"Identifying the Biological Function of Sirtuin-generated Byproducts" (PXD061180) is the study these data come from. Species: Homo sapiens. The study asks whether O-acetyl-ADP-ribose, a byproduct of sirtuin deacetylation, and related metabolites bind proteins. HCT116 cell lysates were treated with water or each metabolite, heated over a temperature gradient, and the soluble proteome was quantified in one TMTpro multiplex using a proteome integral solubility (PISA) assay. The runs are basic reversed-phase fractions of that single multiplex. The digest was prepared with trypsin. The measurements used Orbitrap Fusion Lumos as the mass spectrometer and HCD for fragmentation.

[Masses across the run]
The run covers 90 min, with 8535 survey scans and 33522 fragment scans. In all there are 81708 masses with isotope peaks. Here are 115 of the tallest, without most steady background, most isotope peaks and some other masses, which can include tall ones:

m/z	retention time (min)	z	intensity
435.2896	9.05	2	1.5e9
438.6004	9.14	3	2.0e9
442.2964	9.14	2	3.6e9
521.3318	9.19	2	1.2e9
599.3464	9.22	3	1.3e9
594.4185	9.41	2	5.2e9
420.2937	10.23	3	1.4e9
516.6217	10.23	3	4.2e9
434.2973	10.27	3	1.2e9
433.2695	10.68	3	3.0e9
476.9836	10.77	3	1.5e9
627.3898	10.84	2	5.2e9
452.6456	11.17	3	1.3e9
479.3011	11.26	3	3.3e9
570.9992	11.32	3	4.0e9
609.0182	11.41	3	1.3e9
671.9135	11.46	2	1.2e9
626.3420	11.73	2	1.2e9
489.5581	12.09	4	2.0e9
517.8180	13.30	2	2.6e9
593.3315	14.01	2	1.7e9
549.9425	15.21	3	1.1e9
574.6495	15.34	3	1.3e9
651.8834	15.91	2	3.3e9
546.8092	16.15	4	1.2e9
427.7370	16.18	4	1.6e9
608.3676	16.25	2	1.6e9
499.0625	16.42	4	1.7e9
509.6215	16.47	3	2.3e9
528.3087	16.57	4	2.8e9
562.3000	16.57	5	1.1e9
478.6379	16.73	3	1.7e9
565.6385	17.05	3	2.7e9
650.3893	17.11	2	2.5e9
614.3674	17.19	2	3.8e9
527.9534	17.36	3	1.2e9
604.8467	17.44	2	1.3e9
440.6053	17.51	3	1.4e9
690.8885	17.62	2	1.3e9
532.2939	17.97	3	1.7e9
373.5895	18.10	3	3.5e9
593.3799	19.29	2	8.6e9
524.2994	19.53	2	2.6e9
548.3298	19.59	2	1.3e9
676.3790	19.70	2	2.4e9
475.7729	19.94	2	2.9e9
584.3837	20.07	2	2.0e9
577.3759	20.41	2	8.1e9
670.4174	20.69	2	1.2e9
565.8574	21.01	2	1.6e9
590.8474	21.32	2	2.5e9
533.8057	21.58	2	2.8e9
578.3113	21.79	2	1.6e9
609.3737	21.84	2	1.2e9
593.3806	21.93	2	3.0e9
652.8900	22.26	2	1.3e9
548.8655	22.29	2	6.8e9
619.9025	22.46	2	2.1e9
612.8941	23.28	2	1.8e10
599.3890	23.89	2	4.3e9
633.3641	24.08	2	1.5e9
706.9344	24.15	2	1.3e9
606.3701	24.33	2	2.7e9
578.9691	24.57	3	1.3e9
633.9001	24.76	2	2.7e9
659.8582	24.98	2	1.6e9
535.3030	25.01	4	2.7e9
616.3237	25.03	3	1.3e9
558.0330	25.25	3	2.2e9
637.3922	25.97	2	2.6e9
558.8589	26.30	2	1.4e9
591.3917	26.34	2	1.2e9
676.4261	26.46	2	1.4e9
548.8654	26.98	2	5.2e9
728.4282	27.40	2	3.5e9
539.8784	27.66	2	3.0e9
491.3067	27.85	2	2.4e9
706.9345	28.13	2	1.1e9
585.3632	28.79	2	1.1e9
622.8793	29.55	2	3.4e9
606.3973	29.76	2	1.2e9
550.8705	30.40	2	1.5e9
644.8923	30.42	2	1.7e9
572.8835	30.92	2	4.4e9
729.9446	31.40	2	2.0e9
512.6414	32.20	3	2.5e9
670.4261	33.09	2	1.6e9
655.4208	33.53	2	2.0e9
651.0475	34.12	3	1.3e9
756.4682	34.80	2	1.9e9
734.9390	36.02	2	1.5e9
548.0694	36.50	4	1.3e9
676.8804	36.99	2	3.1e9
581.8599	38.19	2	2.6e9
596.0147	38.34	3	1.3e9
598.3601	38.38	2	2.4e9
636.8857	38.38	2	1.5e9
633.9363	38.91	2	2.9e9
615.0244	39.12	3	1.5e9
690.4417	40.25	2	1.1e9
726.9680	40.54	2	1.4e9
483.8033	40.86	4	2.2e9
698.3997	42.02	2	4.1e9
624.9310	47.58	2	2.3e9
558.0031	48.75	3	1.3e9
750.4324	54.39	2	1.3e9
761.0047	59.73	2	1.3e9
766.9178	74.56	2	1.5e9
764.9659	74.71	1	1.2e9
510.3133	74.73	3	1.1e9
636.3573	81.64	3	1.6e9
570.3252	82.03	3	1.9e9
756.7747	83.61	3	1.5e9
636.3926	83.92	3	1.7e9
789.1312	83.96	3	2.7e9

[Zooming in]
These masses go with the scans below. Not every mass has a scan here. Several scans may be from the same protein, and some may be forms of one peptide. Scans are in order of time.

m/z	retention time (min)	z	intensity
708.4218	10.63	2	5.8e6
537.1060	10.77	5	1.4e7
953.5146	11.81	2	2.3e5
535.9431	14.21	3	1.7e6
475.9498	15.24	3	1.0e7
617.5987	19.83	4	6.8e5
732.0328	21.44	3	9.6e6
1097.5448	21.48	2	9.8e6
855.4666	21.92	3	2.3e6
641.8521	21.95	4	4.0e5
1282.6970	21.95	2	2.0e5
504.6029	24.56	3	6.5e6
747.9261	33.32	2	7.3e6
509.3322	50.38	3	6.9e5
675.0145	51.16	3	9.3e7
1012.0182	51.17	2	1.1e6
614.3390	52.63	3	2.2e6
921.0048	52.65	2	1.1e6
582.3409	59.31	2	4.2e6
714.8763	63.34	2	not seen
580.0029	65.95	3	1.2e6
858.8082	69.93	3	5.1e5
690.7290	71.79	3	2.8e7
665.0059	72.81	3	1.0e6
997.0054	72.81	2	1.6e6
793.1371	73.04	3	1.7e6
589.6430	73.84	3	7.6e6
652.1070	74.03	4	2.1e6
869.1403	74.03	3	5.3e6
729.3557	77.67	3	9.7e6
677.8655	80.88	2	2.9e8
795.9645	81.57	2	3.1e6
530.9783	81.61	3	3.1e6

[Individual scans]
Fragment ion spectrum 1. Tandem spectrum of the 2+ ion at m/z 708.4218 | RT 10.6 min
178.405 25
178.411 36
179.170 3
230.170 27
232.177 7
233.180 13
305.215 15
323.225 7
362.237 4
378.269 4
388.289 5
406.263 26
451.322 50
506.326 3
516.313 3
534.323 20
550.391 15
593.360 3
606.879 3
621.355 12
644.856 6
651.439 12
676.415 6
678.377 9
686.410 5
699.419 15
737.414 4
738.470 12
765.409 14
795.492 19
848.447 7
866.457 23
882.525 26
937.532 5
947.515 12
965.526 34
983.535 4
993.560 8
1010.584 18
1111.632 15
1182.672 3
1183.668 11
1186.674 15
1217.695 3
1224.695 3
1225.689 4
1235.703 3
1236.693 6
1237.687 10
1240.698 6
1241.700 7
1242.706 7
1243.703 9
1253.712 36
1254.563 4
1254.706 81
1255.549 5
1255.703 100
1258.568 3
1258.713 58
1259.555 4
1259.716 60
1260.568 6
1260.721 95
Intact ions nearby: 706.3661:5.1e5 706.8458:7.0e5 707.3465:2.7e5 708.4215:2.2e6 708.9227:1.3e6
ID: (+304.21)-TQSGSTVK(+304.21) 99%
From: Protease 1 (P15636, Achromobacter lyticus), a common contaminant
Interpreted peaks: {"305.22": "intact tag", "378.27": "a1", "406.26": "b1", "451.32": "y1", "506.33": "a2", "516.31": "b2-H2O", "534.32": "b2", "550.39": "y2", "593.36": "a3", "621.36": "b3", "651.44": "y3", "678.38": "b4", "699.42": "parent-H2O^2", "737.41": "a5", "738.47": "y4", "765.41": "b5", "795.49": "y5", "848.45": "b6-H2O", "866.46": "b6", "882.53": "y6", "937.53": "a7", "947.52": "b7-H2O", "965.53": "b7", "993.56": "y7-NH3", "1010.58": "y7"}

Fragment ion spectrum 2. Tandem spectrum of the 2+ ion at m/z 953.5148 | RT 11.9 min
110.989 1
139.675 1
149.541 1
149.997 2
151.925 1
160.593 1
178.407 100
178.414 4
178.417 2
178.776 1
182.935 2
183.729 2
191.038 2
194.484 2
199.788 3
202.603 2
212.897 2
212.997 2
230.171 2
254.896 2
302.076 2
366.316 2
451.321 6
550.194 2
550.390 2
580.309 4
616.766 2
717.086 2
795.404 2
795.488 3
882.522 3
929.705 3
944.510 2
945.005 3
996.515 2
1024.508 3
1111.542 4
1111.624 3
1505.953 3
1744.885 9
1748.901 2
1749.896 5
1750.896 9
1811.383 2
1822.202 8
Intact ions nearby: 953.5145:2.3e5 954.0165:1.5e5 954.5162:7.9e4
Compared with scan 1, the neutral mass is about 490.19 Da heavier. Recurring here: that scan's y1, y2, y5 and y6. Shifted by that mass: scan 1's b2 to 1024.51 (b7 here), b3 to 1111.54 (b8 here).
ID: (+304.21)-GSMSQTQSGSTVK(+304.21) 99%
From: Protease 1 (P15636, Achromobacter lyticus), a common contaminant
Interpreted peaks: {"451.32": "y1", "550.39": "y2", "580.31": "b3", "795.40": "b5", "795.49": "y5", "882.52": "y6", "944.51": "parent-H2O^2", "945.01": "parent-NH3^2", "996.52": "a7", "1024.51": "b7", "1111.54": "b8", "1111.62": "y8"}

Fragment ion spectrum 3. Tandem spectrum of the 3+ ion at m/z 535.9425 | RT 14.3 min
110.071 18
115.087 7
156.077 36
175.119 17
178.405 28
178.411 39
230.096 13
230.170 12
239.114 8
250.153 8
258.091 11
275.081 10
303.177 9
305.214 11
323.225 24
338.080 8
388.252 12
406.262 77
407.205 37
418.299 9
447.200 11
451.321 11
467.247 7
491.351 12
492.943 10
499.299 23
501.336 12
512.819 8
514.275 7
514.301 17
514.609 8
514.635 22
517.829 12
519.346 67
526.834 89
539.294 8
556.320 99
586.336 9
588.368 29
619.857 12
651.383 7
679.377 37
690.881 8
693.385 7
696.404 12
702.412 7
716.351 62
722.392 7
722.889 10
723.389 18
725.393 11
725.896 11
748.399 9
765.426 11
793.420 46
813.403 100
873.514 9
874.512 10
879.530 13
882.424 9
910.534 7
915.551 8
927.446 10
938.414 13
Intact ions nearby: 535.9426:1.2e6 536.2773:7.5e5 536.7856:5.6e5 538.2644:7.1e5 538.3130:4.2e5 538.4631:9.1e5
ID: (+304.21)-TIC(+57.02)NPC(+57.02)GPVQR 99%
From: Heterogeneous nuclear ribonucleoprotein L (HNRNPL, P14866)
Interpreted peaks: {"175.12": "y1", "230.10": "internal PC(+57.02)-CO", "250.15": "y4^2", "258.09": "internal PC(+57.02)", "275.08": "internal C(+57.02)N", "303.18": "y2", "305.21": "intact tag", "406.26": "b1", "407.21": "y7^2", "491.35": "a2", "499.30": "y4", "501.34": "b2-H2O", "519.35": "b2", "539.29": "y5-NH3", "556.32": "y5", "651.38": "a3", "679.38": "b3", "716.35": "y6", "765.43": "a4", "793.42": "b4", "813.40": "y7", "927.45": "y8"}

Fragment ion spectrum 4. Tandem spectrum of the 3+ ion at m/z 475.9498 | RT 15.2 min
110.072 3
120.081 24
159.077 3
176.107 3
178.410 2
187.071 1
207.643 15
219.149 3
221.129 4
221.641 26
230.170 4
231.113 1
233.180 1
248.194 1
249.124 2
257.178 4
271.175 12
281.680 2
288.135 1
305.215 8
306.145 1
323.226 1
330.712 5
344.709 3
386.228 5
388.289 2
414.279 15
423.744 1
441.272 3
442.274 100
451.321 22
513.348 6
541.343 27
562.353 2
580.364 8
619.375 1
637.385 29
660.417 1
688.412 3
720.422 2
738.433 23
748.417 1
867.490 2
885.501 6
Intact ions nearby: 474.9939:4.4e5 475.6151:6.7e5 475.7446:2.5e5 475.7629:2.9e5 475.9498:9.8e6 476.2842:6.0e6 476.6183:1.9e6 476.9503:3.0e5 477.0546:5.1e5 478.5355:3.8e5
ID: (+304.21)-HVFTGEK(+304.21) 99%
From: SNF-related serine/threonine-protein kinase (SNRK, Q9NRH2)
Interpreted peaks: {"110.07": "imm(H)", "120.08": "imm(F)", "159.08": "internal TG", "187.07": "internal GE", "221.13": "internal FT-CO", "221.64": "b1^2", "231.11": "internal FT-H2O", "249.12": "internal FT", "271.18": "b2^2", "281.68": "y2-H2O^2", "288.14": "internal FTG-H2O", "305.22": "intact tag", "306.15": "internal FTG", "344.71": "b3^2", "386.23": "b4-H2O^2", "414.28": "a1", "423.74": "b5^2", "442.27": "b1", "451.32": "y1", "513.35": "a2", "541.34": "b2", "562.35": "y2-H2O", "580.36": "y2", "619.38": "y3-H2O", "637.39": "y3", "660.42": "a3", "688.41": "b3", "720.42": "y4-H2O", "738.43": "y4", "867.49": "y5-H2O", "885.50": "y5"}

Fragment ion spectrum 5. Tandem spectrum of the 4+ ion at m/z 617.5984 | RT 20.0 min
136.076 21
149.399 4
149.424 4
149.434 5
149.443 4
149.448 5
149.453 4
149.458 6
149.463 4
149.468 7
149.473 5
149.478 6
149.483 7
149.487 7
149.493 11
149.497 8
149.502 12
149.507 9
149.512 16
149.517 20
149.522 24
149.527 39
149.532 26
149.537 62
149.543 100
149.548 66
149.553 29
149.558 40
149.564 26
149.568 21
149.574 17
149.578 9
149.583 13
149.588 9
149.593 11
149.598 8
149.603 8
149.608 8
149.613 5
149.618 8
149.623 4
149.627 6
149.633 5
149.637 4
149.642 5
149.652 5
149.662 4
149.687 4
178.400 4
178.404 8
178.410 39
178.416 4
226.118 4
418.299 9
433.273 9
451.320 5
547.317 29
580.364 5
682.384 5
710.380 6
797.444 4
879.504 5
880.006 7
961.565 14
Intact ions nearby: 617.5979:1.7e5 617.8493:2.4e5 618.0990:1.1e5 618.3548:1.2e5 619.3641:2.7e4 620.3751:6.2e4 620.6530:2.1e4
ID: (+304.21)-QNYPGAIAIHHPNVAEK(+304.21) 60%
From: Protease 1 (P15636, Achromobacter lyticus), a common contaminant, if the peptide is right
Interpreted peaks: {"136.08": "imm(Y)", "433.27": "b1", "451.32": "y1", "547.32": "b2", "580.36": "y2", "682.38": "a3", "710.38": "b3", "879.50": "y14^2", "880.01": "y14^2+i", "961.57": "y6"}

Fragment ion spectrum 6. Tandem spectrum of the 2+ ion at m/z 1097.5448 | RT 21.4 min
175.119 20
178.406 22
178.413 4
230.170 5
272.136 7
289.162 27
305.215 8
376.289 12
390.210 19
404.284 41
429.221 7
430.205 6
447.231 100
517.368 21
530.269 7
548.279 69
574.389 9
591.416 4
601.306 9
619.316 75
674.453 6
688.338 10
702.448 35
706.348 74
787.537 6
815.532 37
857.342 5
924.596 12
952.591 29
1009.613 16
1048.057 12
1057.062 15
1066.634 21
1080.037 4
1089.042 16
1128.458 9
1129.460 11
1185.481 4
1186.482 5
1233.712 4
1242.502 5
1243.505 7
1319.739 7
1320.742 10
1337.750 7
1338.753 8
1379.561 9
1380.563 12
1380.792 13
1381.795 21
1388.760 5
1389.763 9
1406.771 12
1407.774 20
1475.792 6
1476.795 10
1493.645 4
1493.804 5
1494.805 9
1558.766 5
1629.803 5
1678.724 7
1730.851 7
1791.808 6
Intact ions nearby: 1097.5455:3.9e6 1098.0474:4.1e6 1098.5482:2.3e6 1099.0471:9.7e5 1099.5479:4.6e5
ID: (+304.21)-VLGQLHGGPSSC(+47.98)SATGTNR 90%
From: Protease 1 (P15636, Achromobacter lyticus), a common contaminant
Interpreted peaks: {"175.12": "y1", "272.14": "y2-NH3", "289.16": "y2", "305.22": "intact tag", "376.29": "a1", "390.21": "y3", "404.28": "b1", "429.22": "y4-H2O", "430.21": "y4-NH3", "447.23": "y4", "517.37": "b2", "530.27": "y5-H2O", "548.28": "y5", "574.39": "b3", "601.31": "y6-H2O", "619.32": "y6", "674.45": "a4", "688.34": "y7-H2O", "702.45": "b4", "706.35": "y7", "787.54": "a5", "815.53": "b5", "857.34": "y8", "924.60": "a6", "952.59": "b6", "1009.61": "b7", "1066.63": "b8", "1089.04": "parent-NH3^2", "1128.46": "y11", "1129.46": "y11+i", "1185.48": "y12", "1186.48": "y12+i", "1242.50": "y13", "1243.51": "y13+i", "1319.74": "b11-H2O", "1320.74": "b11-H2O+i", "1337.75": "b11", "1338.75": "b11+i", "1379.56": "y14", "1380.56": "y14+i", "1730.85": "b15-NH3"}

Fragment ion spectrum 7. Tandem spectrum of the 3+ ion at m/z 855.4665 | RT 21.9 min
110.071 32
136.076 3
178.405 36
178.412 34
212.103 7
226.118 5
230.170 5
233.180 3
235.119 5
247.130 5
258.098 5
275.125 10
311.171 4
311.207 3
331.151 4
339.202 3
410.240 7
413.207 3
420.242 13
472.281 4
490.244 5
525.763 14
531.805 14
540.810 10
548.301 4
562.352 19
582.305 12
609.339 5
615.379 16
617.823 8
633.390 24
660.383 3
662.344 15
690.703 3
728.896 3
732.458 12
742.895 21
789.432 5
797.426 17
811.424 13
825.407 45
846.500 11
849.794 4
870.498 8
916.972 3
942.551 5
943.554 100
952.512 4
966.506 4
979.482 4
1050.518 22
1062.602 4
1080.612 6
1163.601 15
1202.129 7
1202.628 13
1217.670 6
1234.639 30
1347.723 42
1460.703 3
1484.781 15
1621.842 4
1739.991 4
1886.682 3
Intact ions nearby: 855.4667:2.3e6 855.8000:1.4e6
ID: (+304.21)-DQNYPGAIAIHHPNVAE(-18.01)K(+304.21) 90%
From: Protease 1 (P15636, Achromobacter lyticus), a common contaminant
Interpreted peaks: {"110.07": "imm(H)", "136.08": "imm(Y)", "212.10": "internal PN", "226.12": "internal PGA", "235.12": "internal HP", "247.13": "internal HH-CO", "275.13": "internal HH", "311.17": "internal PNV", "339.20": "internal PGAI", "410.24": "internal PGAIA", "420.24": "b1", "472.28": "y6^2", "531.81": "y7-H2O^2", "540.81": "y7^2", "548.30": "b2", "562.35": "y2", "609.34": "y8^2", "615.38": "y3-H2O", "633.39": "y3", "662.34": "b3", "732.46": "y4", "742.90": "b11^2", "811.42": "b12^2", "825.41": "b4", "846.50": "y5", "849.79": "parent-NH3^3", "870.50": "y14^2", "916.97": "b14^2", "943.55": "y6", "966.51": "b15^2", "979.48": "b6", "1050.52": "b7", "1062.60": "y7-H2O", "1080.61": "y7", "1163.60": "b8", "1217.67": "y8", "1234.64": "b9", "1347.72": "b10", "1484.78": "b11", "1621.84": "b12", "1739.99": "y14"}

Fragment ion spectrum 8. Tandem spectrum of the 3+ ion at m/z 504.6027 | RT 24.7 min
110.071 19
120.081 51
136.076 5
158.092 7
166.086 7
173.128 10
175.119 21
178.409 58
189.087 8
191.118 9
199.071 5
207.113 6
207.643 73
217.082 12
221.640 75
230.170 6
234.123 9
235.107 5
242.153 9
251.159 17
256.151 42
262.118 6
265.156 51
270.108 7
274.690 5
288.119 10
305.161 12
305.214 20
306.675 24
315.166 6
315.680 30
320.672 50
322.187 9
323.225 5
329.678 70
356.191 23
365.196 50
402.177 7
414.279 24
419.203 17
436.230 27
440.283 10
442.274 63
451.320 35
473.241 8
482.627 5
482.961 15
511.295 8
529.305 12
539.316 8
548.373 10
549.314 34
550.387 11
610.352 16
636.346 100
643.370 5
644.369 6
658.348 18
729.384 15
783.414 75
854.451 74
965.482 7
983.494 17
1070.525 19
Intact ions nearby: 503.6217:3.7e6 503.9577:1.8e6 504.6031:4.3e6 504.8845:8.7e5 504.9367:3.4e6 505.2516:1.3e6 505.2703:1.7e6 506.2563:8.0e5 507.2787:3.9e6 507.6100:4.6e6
ID: (+304.21)-HSEAFSINFR 99%
From: Alpha-1-antiproteinase (SERPINA1, P34955, Bos taurus), a common contaminant
Interpreted peaks: {"110.07": "imm(H)", "120.08": "imm(F)", "158.09": "y1-NH3", "175.12": "y1", "189.09": "internal SE-CO", "199.07": "internal SE-H2O", "207.11": "internal FS-CO", "217.08": "internal SE", "221.64": "b1^2", "234.12": "internal NF-CO", "235.11": "internal FS", "256.15": "b2-H2O^2", "262.12": "internal NF", "265.16": "b2^2", "270.11": "internal SEA-H2O", "288.12": "internal SEA", "305.16": "y2-NH3", "305.21": "intact tag", "315.17": "internal SIN", "320.67": "b3-H2O^2", "322.19": "y2", "329.68": "b3^2", "356.19": "b4-H2O^2", "365.20": "b4^2", "414.28": "a1", "419.20": "y3-NH3", "436.23": "y3", "442.27": "b1", "473.24": "b6-H2O^2", "511.30": "b2-H2O", "529.31": "b2", "549.31": "y4", "636.35": "y5", "658.35": "b3", "729.38": "b4", "783.41": "y6", "854.45": "y7", "965.48": "y8-H2O", "983.49": "y8", "1070.53": "y9"}

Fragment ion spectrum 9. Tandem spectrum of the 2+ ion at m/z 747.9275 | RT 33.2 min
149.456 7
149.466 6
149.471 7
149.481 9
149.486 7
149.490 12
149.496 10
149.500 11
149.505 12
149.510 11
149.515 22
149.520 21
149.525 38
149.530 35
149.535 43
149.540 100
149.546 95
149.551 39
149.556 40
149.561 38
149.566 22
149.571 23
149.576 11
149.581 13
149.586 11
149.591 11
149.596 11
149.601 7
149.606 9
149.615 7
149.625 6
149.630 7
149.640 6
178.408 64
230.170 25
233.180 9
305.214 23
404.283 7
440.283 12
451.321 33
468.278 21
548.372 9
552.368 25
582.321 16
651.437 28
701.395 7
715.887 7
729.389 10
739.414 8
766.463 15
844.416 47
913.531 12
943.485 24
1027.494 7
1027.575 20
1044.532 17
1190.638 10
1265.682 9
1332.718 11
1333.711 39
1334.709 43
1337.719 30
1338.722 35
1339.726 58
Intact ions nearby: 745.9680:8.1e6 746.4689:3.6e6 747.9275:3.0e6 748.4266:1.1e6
ID: (+304.21)-YNFDVTK(+304.21) 99%
From: Acetyl-coenzyme A synthetase, cytoplasmic (ACSS2, Q9NR19)
Interpreted peaks: {"305.21": "intact tag", "440.28": "a1", "451.32": "y1", "468.28": "b1", "552.37": "y2", "582.32": "b2", "651.44": "y3", "701.40": "a3", "729.39": "b3", "739.41": "parent-NH3^2", "766.46": "y4", "844.42": "b4", "913.53": "y5", "943.49": "b5", "1027.58": "y6", "1044.53": "b6"}

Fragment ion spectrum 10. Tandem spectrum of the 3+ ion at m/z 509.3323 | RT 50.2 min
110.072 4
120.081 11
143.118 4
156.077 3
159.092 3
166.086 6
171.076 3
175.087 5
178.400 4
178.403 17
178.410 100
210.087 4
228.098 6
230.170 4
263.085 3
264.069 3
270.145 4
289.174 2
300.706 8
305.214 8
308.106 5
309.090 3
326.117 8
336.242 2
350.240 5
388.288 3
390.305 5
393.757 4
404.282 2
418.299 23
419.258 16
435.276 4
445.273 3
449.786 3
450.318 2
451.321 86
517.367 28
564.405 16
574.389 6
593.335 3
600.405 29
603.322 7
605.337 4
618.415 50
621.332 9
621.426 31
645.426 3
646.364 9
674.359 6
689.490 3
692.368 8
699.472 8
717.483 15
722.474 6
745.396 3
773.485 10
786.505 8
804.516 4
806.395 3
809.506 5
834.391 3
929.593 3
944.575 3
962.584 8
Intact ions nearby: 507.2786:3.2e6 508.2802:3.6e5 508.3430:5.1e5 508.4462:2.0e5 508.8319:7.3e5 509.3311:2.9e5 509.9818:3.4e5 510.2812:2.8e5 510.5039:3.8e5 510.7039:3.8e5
ID: (+304.21)-IVTVSTGIK(+304.21) 99%
From: Shugoshin 2 (SGO2, Q562F6)
Interpreted peaks: {"305.21": "intact tag", "390.31": "a1", "418.30": "b1", "451.32": "y1", "517.37": "b2", "564.41": "y2", "600.41": "b3-H2O", "618.42": "b3", "621.43": "y3", "689.49": "a4", "699.47": "b4-H2O", "717.48": "b4", "722.47": "y4", "786.51": "b5-H2O", "804.52": "b5", "809.51": "y5", "944.58": "b7-H2O", "962.58": "b7"}

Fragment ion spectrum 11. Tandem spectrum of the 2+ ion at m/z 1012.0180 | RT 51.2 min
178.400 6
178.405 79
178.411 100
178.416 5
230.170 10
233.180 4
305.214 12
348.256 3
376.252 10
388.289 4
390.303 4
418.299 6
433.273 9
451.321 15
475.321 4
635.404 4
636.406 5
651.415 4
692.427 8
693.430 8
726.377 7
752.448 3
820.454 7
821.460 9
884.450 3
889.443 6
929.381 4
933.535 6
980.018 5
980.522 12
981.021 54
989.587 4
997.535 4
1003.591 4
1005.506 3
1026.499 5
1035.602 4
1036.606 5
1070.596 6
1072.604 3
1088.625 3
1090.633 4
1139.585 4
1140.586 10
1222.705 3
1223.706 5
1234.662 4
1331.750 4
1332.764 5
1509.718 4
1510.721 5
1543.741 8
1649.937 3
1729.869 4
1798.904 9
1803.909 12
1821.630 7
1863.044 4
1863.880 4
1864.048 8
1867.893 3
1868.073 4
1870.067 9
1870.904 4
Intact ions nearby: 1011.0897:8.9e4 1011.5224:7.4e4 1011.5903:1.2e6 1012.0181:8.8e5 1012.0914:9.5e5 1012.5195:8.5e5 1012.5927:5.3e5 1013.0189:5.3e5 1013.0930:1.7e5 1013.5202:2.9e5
ID: (+304.21)-LGM(+15.99)FDLHYC(+57.02)DK(+304.21) 90%
From: Alpha-1-antiproteinase (SERPINA1, P34955, Bos taurus), a common contaminant
Interpreted peaks: {"305.21": "intact tag", "390.30": "a1", "418.30": "b1", "451.32": "y1", "475.32": "b2", "726.38": "y3", "820.45": "b5-CH4SO", "884.45": "b5", "889.44": "y4", "933.54": "b6-CH4SO", "980.02": "parent-CH4SO^2", "997.54": "b6", "1026.50": "y5", "1070.60": "b7-CH4SO", "1139.59": "y6"}

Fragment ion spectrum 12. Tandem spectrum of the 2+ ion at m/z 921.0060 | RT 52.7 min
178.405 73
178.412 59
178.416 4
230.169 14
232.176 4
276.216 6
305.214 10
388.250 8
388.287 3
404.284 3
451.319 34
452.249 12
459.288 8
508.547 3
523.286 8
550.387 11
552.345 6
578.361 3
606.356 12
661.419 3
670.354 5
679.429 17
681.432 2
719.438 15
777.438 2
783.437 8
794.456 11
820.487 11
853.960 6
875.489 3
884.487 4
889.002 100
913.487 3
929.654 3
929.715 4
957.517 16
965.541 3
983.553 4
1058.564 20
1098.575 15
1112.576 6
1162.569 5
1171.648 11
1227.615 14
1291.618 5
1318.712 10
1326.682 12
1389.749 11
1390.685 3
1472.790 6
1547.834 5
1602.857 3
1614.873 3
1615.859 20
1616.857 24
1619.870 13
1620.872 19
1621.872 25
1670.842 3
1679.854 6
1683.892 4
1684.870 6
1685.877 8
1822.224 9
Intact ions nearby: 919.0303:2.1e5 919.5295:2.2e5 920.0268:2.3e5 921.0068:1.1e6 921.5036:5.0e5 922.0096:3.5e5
ID: (+304.21)-M(+15.99)AFLTYDEVK(+304.21) 99%
From: E3 ubiquitin-protein ligase CBL (CBL, P22681) (or a close relative)
Interpreted peaks: {"305.21": "intact tag", "451.32": "y1", "452.25": "b1", "459.29": "b2-CH4SO", "523.29": "b2", "550.39": "y2", "606.36": "b3-CH4SO", "661.42": "y3-H2O", "670.35": "b3", "679.43": "y3", "719.44": "b4-CH4SO", "783.44": "b4", "794.46": "y4", "820.49": "b5-CH4SO", "884.49": "b5", "889.00": "parent-CH4SO^2", "957.52": "y5", "983.55": "b6-CH4SO", "1058.56": "y6", "1098.58": "b7-CH4SO", "1162.57": "b7", "1171.65": "y7", "1227.62": "b8-CH4SO", "1291.62": "b8", "1318.71": "y8", "1326.68": "b9-CH4SO", "1389.75": "y9", "1390.69": "b9"}

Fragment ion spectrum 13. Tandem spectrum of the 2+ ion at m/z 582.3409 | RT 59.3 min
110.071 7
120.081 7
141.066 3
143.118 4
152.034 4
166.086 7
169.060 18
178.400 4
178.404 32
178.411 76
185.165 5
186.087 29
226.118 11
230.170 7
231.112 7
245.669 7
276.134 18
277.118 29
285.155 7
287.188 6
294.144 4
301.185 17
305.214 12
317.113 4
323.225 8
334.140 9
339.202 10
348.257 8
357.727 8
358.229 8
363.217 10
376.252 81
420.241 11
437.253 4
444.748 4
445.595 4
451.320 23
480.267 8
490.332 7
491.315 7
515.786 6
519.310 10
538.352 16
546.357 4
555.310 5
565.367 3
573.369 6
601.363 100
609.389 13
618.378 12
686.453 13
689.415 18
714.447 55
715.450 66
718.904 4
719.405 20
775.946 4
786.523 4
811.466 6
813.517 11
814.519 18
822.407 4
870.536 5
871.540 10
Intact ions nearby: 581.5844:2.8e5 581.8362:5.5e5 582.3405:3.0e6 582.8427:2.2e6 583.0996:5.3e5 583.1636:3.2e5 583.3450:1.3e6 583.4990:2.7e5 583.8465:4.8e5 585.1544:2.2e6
ID: (+304.21)-APQLVGQF 99%
From: Programmed cell death protein 4 (PDCD4, Q53EL6)
Interpreted peaks: {"120.08": "imm(F)", "166.09": "y1", "276.13": "y2-H2O", "277.12": "y2-NH3", "285.16": "internal VGQ", "294.14": "y2", "305.21": "intact tag", "334.14": "y3-NH3", "339.20": "internal PQL", "348.26": "a1", "376.25": "b1", "573.37": "a3", "601.36": "b3", "686.45": "a4", "714.45": "b4", "813.52": "b5", "870.54": "b6"}

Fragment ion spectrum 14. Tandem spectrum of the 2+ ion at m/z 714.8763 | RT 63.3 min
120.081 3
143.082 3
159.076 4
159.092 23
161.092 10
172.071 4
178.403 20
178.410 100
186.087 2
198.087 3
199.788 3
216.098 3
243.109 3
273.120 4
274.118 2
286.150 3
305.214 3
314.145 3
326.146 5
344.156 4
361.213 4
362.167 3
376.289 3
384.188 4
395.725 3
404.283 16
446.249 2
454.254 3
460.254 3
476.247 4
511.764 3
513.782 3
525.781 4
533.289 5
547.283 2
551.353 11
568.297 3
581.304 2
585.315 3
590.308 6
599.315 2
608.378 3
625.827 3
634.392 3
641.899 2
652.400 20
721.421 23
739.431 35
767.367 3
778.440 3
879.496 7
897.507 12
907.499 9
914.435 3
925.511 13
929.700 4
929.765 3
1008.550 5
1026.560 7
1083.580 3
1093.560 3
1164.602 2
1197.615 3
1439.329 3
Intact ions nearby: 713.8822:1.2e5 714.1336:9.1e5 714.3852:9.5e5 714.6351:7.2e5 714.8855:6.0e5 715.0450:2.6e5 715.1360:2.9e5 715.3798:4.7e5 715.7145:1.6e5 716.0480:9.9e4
ID: (+304.21)-VFTSWTGGGAAA 99%
From: Protease 1 (P15636, Achromobacter lyticus), a common contaminant
Interpreted peaks: {"120.08": "imm(F)", "143.08": "y2-H2O", "159.08": "internal TG", "159.09": "imm(W)", "161.09": "y2", "172.07": "internal GGG", "186.09": "internal GGA", "198.09": "internal TGG-H2O", "216.10": "internal TGG", "243.11": "internal GGGA", "273.12": "internal TGGG", "274.12": "internal SW", "305.21": "intact tag", "376.29": "a1", "404.28": "b1", "551.35": "b2", "634.39": "b3-H2O", "652.40": "b3", "721.42": "b4-H2O", "739.43": "b4", "907.50": "b5-H2O", "925.51": "b5", "1008.55": "b6-H2O", "1026.56": "b6", "1083.58": "b7", "1197.62": "b9"}

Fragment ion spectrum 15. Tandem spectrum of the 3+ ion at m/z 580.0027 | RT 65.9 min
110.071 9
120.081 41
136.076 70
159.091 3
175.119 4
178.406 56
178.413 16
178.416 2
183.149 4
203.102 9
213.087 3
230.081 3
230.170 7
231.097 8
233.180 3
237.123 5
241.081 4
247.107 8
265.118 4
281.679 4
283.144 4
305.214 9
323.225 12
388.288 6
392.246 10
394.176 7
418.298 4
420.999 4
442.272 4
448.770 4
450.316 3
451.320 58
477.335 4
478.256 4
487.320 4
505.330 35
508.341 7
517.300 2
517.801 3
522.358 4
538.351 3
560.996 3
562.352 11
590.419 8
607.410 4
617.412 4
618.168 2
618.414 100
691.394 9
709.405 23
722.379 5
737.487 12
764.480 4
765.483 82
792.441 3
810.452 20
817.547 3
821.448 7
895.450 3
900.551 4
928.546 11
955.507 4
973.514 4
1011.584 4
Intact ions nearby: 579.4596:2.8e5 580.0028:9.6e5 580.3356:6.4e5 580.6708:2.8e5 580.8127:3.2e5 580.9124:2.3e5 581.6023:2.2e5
ID: (+304.21)-SLLFYTEEK(+304.21) 99%
From: Tectonin beta-propeller repeat-containing protein 2 (TECPR2, O15040)
Interpreted peaks: {"120.08": "imm(F)", "136.08": "imm(Y)", "203.10": "internal TE-CO", "213.09": "internal TE-H2O", "231.10": "internal TE", "237.12": "internal YT-CO", "247.11": "internal YT-H2O", "265.12": "internal YT", "281.68": "y2-H2O^2", "305.21": "intact tag", "392.25": "b1", "451.32": "y1", "477.34": "a2", "478.26": "y5-H2O^2", "487.32": "b2-H2O", "505.33": "b2", "562.35": "y2-H2O", "590.42": "a3", "618.41": "b3", "691.39": "y3-H2O", "709.41": "y3", "737.49": "a4", "765.48": "b4", "792.44": "y4-H2O", "810.45": "y4", "900.55": "a5", "928.55": "b5", "955.51": "y5-H2O", "973.51": "y5", "1011.58": "b6-H2O"}

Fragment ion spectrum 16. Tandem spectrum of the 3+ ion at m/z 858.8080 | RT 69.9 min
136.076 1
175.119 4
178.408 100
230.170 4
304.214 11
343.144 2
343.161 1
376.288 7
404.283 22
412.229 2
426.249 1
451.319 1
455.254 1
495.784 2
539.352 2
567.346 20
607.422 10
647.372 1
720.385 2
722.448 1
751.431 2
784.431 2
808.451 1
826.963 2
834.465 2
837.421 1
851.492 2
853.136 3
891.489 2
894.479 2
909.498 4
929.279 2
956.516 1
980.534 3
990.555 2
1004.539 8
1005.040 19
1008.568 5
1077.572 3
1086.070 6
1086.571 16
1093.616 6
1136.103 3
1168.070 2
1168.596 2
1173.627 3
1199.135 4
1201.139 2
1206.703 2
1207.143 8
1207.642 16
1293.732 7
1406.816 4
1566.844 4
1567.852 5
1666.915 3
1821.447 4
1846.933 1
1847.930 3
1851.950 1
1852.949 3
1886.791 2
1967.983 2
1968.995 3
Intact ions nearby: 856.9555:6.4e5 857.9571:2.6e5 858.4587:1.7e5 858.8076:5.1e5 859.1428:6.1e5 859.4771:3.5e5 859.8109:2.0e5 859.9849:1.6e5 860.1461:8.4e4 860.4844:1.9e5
ID: unknown

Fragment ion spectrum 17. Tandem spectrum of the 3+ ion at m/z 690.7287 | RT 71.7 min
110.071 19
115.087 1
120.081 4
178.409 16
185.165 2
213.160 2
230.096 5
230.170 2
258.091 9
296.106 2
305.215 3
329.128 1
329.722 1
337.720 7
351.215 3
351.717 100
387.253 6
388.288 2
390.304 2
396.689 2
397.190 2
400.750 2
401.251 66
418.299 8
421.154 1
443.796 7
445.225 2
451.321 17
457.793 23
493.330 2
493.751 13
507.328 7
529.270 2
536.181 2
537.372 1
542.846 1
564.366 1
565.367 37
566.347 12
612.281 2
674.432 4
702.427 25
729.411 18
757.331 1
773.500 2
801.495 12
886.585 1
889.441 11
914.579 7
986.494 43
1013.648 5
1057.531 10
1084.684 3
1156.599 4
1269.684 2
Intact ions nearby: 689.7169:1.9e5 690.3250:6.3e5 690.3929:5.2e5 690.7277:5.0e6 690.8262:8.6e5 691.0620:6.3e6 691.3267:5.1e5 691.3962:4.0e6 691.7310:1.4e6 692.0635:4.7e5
ID: (+304.21)-IFHVIVAPC(+57.02)YDK(+304.21) 99%
From: Nuclear prelamin A recognition factor (NARF, Q9UHQ1)
Interpreted peaks: {"110.07": "imm(H)", "120.08": "imm(F)", "185.17": "internal VI-CO", "213.16": "internal VI", "230.10": "internal PC(+57.02)-CO", "258.09": "internal PC(+57.02)", "305.22": "intact tag", "329.13": "internal APC(+57.02)", "351.72": "b3^2", "390.30": "a1", "401.25": "b4^2", "418.30": "b1", "421.15": "internal PC(+57.02)Y", "445.23": "y4^2", "451.32": "y1", "457.79": "b5^2", "493.75": "y5^2", "507.33": "b6^2", "529.27": "y6^2", "536.18": "internal PC(+57.02)YD", "537.37": "a2", "542.85": "b7^2", "565.37": "b2", "566.35": "y2", "674.43": "a3", "702.43": "b3", "729.41": "y3", "773.50": "a4", "801.50": "b4", "886.59": "a5", "889.44": "y4", "914.58": "b5", "986.49": "y5", "1013.65": "b6", "1057.53": "y6", "1084.68": "b7", "1156.60": "y7", "1269.68": "y8"}

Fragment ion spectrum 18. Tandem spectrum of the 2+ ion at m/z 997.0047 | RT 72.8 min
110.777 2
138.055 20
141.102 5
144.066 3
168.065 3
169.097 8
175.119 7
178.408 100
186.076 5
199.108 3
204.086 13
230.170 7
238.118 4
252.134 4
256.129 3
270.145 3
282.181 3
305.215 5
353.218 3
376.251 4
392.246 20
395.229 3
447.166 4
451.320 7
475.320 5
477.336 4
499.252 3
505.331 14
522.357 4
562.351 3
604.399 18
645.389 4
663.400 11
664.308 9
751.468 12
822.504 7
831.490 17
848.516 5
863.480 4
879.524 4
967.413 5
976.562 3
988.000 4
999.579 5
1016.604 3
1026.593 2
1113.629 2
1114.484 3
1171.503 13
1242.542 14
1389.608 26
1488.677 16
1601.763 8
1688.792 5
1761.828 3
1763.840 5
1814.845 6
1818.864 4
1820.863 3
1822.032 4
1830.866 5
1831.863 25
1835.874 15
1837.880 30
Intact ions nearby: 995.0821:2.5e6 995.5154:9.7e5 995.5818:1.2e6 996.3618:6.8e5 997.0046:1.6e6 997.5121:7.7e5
ID: (+304.21)-SIVFAGFSSESLC(+57.02)ER 99%
From: Acetyl-coenzyme A synthetase, cytoplasmic (ACSS2, Q9NR19)
Interpreted peaks: {"175.12": "y1", "305.22": "intact tag", "392.25": "b1", "447.17": "y3-NH3", "477.34": "a2", "505.33": "b2", "604.40": "b3", "664.31": "y5", "751.47": "b4", "822.50": "b5", "879.52": "b6", "967.41": "y8", "988.00": "parent-H2O^2", "1026.59": "b7", "1113.63": "b8", "1114.48": "y9", "1171.50": "y10", "1242.54": "y11", "1389.61": "y12", "1488.68": "y13", "1601.76": "y14"}

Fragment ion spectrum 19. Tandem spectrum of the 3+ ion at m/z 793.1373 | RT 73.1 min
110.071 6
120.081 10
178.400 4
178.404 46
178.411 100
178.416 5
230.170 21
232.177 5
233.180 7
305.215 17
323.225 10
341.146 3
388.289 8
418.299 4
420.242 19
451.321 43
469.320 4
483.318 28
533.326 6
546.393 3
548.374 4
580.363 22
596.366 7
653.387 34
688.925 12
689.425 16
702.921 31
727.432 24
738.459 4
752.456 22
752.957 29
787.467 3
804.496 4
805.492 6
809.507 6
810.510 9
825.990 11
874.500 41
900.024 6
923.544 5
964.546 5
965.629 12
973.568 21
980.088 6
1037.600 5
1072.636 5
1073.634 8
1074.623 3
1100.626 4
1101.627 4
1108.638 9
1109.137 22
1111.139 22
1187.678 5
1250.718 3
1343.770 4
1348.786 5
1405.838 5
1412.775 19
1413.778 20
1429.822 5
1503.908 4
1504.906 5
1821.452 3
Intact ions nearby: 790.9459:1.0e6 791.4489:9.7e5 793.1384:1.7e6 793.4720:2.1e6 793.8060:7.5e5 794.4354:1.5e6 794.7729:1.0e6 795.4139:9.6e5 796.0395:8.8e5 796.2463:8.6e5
ID: (+304.21)-DLK(+304.21)PENVVFFEK(+304.21) 99%
From: SNF-related serine/threonine-protein kinase (SNRK, Q9NRH2)
Interpreted peaks: {"120.08": "imm(F)", "305.22": "intact tag", "341.15": "internal PEN", "420.24": "b1", "451.32": "y1", "483.32": "b3^2", "533.33": "b2", "546.39": "internal LK(+304.21)", "580.36": "y2", "596.37": "b5^2", "653.39": "b6^2", "702.92": "b7^2", "727.43": "y3", "752.46": "b8^2", "752.96": "b8^2+i", "787.47": "parent-NH3^3", "825.99": "b9^2", "874.50": "y4", "965.63": "b3", "973.57": "y5", "1072.64": "y6", "1412.78": "y9", "1413.78": "y9+i", "1503.91": "b8", "1504.91": "b8+i"}

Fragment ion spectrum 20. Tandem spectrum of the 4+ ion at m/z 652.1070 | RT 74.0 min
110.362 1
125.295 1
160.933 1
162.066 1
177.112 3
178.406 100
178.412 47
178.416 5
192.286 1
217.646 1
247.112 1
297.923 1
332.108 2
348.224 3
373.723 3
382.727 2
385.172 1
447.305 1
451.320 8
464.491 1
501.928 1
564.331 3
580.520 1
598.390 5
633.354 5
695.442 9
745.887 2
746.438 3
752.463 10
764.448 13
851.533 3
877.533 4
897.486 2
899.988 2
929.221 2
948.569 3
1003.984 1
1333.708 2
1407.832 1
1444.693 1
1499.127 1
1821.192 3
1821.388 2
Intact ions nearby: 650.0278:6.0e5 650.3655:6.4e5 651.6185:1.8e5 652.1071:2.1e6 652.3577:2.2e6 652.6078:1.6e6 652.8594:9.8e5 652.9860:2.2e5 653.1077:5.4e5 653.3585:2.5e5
ID: (+304.21)-STASLLATQESDVM(+15.99)VGPFK(+304.21) 99%
From: PALM2-AKAP2 fusion protein (PALM2AKAP2, Q9Y2D5)
Interpreted peaks: {"332.11": "internal ESD", "348.22": "y3^2", "451.32": "y1", "564.33": "b3", "598.39": "y2", "633.35": "b4-H2O", "695.44": "y3", "746.44": "b5-H2O", "752.46": "y4", "764.45": "b5", "851.53": "y5", "877.53": "b6", "948.57": "b7"}

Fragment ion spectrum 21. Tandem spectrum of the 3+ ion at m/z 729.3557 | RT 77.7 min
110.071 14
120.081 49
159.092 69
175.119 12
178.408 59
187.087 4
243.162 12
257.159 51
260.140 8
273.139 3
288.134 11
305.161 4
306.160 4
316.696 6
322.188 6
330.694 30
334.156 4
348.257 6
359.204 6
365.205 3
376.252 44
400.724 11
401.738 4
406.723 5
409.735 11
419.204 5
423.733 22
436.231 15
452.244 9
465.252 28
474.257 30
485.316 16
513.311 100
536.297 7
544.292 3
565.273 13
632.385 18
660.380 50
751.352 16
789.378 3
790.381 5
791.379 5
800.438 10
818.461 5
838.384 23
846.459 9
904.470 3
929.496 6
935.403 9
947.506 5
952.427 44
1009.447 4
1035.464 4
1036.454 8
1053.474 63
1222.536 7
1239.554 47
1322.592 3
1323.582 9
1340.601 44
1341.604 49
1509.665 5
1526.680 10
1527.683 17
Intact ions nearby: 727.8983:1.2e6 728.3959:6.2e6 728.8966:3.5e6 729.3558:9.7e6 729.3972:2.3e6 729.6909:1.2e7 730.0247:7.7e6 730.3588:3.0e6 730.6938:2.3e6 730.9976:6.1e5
ID: (+304.21)-AHFWTWTNSWENFR 99%
From: N-acetylgalactosamine-6-sulfatase (GALNS, P34059)
Interpreted peaks: {"110.07": "imm(H)", "120.08": "imm(F)", "159.09": "imm(W)", "175.12": "y1", "257.16": "b2^2", "260.14": "internal WT-CO", "288.13": "internal WT", "305.16": "y2-NH3", "306.16": "internal FW-CO", "322.19": "y2", "330.69": "b3^2", "334.16": "internal FW", "348.26": "a1", "376.25": "b1", "419.20": "y3-NH3", "423.73": "b4^2", "436.23": "y3", "465.25": "b5-H2O^2", "474.26": "b5^2", "485.32": "a2", "513.31": "b2", "565.27": "y4", "632.39": "a3", "660.38": "b3", "751.35": "y5", "818.46": "a4", "838.38": "y6", "846.46": "b4", "929.50": "b5-H2O", "935.40": "y7-NH3", "947.51": "b5", "952.43": "y7", "1035.46": "y8-H2O", "1036.45": "y8-NH3", "1053.47": "y8", "1222.54": "y9-NH3", "1239.55": "y9", "1322.59": "y10-H2O", "1323.58": "y10-NH3", "1340.60": "y10", "1341.60": "y10+i", "1509.67": "y11-NH3", "1526.68": "y11", "1527.68": "y11+i"}

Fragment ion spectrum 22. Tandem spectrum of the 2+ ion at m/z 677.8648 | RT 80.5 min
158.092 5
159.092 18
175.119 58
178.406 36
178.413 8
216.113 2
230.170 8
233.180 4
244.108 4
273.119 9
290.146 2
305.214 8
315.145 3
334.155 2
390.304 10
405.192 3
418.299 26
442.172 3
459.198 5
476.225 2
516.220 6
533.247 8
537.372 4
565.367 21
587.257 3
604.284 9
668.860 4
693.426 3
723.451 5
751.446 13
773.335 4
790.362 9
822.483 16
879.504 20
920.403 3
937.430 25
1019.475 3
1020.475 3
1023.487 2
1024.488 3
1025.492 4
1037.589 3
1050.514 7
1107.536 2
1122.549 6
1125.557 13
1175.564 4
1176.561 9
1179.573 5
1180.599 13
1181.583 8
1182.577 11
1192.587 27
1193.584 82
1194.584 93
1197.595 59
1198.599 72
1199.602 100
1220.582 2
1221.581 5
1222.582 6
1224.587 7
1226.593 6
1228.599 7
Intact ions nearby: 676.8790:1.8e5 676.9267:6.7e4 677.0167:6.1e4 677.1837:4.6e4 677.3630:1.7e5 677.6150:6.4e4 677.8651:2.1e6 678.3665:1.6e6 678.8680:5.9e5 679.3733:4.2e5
ID: (+304.21)-LFWAGWDR 99%
From: Protease 1 (P15636, Achromobacter lyticus), a common contaminant
Interpreted peaks: {"158.09": "y1-NH3", "159.09": "imm(W)", "175.12": "y1", "273.12": "y2-NH3", "290.15": "y2", "305.21": "intact tag", "315.15": "internal WAG", "390.30": "a1", "405.19": "internal FWA", "418.30": "b1", "459.20": "y3-NH3", "476.23": "y3", "516.22": "y4-NH3", "533.25": "y4", "537.37": "a2", "565.37": "b2", "587.26": "y5-NH3", "604.28": "y5", "668.86": "parent-H2O^2", "723.45": "a3", "751.45": "b3", "773.34": "y6-NH3", "790.36": "y6", "822.48": "b4", "879.50": "b5", "920.40": "y7-NH3", "937.43": "y7"}

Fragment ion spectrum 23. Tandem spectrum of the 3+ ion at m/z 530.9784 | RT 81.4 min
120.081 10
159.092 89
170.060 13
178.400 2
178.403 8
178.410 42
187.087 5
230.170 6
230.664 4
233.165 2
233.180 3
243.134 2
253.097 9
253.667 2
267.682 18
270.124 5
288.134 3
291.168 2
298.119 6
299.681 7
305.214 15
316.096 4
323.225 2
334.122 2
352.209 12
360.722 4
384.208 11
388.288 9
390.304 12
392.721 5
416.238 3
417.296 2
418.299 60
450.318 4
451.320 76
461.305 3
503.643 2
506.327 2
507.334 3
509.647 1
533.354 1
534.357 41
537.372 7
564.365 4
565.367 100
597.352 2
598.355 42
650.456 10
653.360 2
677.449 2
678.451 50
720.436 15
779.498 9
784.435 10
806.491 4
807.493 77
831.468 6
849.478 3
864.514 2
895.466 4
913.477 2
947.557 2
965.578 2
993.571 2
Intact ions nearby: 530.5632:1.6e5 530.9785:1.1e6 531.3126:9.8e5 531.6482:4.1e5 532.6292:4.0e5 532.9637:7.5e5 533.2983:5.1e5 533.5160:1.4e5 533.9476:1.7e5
ID: (+304.21)-IFIEWM(+15.99)K(+304.21) 99%
From: Acetyl-coenzyme A synthetase, cytoplasmic (ACSS2, Q9NR19)
Interpreted peaks: {"120.08": "imm(F)", "159.09": "imm(W)", "243.13": "internal IE", "267.68": "y2-CH4SO^2", "291.17": "y2-NH3^2", "299.68": "y2^2", "305.21": "intact tag", "334.12": "internal WM(+15.99)", "360.72": "y3-CH4SO^2", "384.21": "y3-NH3^2", "390.30": "a1", "392.72": "y3^2", "418.30": "b1", "451.32": "y1", "509.65": "parent-CH4SO^3", "534.36": "y2-CH4SO", "537.37": "a2", "565.37": "b2", "598.36": "y2", "650.46": "a3", "678.45": "b3", "720.44": "y3-CH4SO", "779.50": "a4", "784.44": "y3", "807.49": "b4", "849.48": "y4-CH4SO", "895.47": "y4-H2O", "913.48": "y4", "965.58": "a5", "993.57": "b5"}

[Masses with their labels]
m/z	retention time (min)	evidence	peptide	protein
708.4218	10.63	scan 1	(+304.21)-TQSGSTVK(+304.21)	Protease 1 (P15636) of Achromobacter lyticus, a contaminant
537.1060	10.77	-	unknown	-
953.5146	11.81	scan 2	(+304.21)-GSMSQTQSGSTVK(+304.21)	Protease 1 (P15636) of Achromobacter lyticus, a contaminant
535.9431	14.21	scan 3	(+304.21)-TIC(+57.02)NPC(+57.02)GPVQR	HNRNPL
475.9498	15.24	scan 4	(+304.21)-HVFTGEK(+304.21)	SNRK
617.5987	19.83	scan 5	(+304.21)-QNYPGAIAIHHPNVAEK(+304.21) (uncertain)	Protease 1 (P15636) of Achromobacter lyticus, a contaminant, if the peptide is right
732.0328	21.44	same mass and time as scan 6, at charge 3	(+304.21)-VLGQLHGGPSSC(+47.98)SATGTNR	Protease 1 (P15636) of Achromobacter lyticus, a contaminant
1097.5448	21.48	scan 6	(+304.21)-VLGQLHGGPSSC(+47.98)SATGTNR	Protease 1 (P15636) of Achromobacter lyticus, a contaminant
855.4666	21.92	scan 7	(+304.21)-DQNYPGAIAIHHPNVAE(-18.01)K(+304.21)	Protease 1 (P15636) of Achromobacter lyticus, a contaminant
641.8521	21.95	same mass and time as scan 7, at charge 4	(+304.21)-DQNYPGAIAIHHPNVAE(-18.01)K(+304.21)	Protease 1 (P15636) of Achromobacter lyticus, a contaminant
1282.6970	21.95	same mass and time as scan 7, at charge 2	(+304.21)-DQNYPGAIAIHHPNVAE(-18.01)K(+304.21)	Protease 1 (P15636) of Achromobacter lyticus, a contaminant
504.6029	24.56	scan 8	(+304.21)-HSEAFSINFR	SERPINA1 of Bos taurus, a contaminant
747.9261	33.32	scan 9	(+304.21)-YNFDVTK(+304.21)	ACSS2
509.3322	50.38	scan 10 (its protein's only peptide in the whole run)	(+304.21)-IVTVSTGIK(+304.21)	SGO2 (rests on one peptide)
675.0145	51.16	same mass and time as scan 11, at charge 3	(+304.21)-LGM(+15.99)FDLHYC(+57.02)DK(+304.21)	SERPINA1 of Bos taurus, a contaminant
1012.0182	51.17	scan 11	(+304.21)-LGM(+15.99)FDLHYC(+57.02)DK(+304.21)	SERPINA1 of Bos taurus, a contaminant
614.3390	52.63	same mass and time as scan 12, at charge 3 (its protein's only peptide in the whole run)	(+304.21)-M(+15.99)AFLTYDEVK(+304.21)	CBL (or a close relative) (rests on one peptide)
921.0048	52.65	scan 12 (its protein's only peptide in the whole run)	(+304.21)-M(+15.99)AFLTYDEVK(+304.21)	CBL (or a close relative) (rests on one peptide)
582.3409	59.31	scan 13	(+304.21)-APQLVGQF	PDCD4
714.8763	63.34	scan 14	(+304.21)-VFTSWTGGGAAA	Protease 1 (P15636) of Achromobacter lyticus, a contaminant
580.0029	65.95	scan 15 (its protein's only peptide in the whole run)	(+304.21)-SLLFYTEEK(+304.21)	TECPR2 (rests on one peptide)
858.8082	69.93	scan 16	unknown	-
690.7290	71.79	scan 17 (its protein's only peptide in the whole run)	(+304.21)-IFHVIVAPC(+57.02)YDK(+304.21)	NARF (rests on one peptide)
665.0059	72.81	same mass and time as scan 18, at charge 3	(+304.21)-SIVFAGFSSESLC(+57.02)ER	ACSS2
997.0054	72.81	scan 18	(+304.21)-SIVFAGFSSESLC(+57.02)ER	ACSS2
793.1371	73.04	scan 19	(+304.21)-DLK(+304.21)PENVVFFEK(+304.21)	SNRK
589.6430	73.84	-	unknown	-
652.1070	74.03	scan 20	(+304.21)-STASLLATQESDVM(+15.99)VGPFK(+304.21)	PALM2AKAP2
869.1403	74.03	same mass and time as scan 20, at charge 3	(+304.21)-STASLLATQESDVM(+15.99)VGPFK(+304.21)	PALM2AKAP2
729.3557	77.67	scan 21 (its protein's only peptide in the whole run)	(+304.21)-AHFWTWTNSWENFR	GALNS (rests on one peptide)
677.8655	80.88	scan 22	(+304.21)-LFWAGWDR	Protease 1 (P15636) of Achromobacter lyticus, a contaminant
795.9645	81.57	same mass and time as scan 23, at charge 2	(+304.21)-IFIEWM(+15.99)K(+304.21)	ACSS2
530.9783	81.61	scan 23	(+304.21)-IFIEWM(+15.99)K(+304.21)	ACSS2

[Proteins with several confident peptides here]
- Scans 1, 2, 6, 7, 14 and 22: 6 peptides of Protease 1 (P15636, Achromobacter lyticus), a common contaminant. These scans cover residues 299-311, 334-341, 343-360, 410-428 and 435-446 of its 653 residues. Scan 5 may belong here too.
- Scans 4 and 19: 2 peptides of SNF-related serine/threonine-protein kinase (SNRK, Q9NRH2). These scans cover residues 35-41 and 139-150 of its 765 residues.
- Scans 8 and 11: 2 peptides of Alpha-1-antiproteinase (SERPINA1, P34955, Bos taurus), a common contaminant. These scans cover residues 161-170 and 246-256 of its 416 residues.
- Scans 9, 18 and 23: 3 peptides of Acetyl-coenzyme A synthetase, cytoplasmic (ACSS2, Q9NR19). These scans cover residues 82-88, 91-97 and 188-202 of its 701 residues.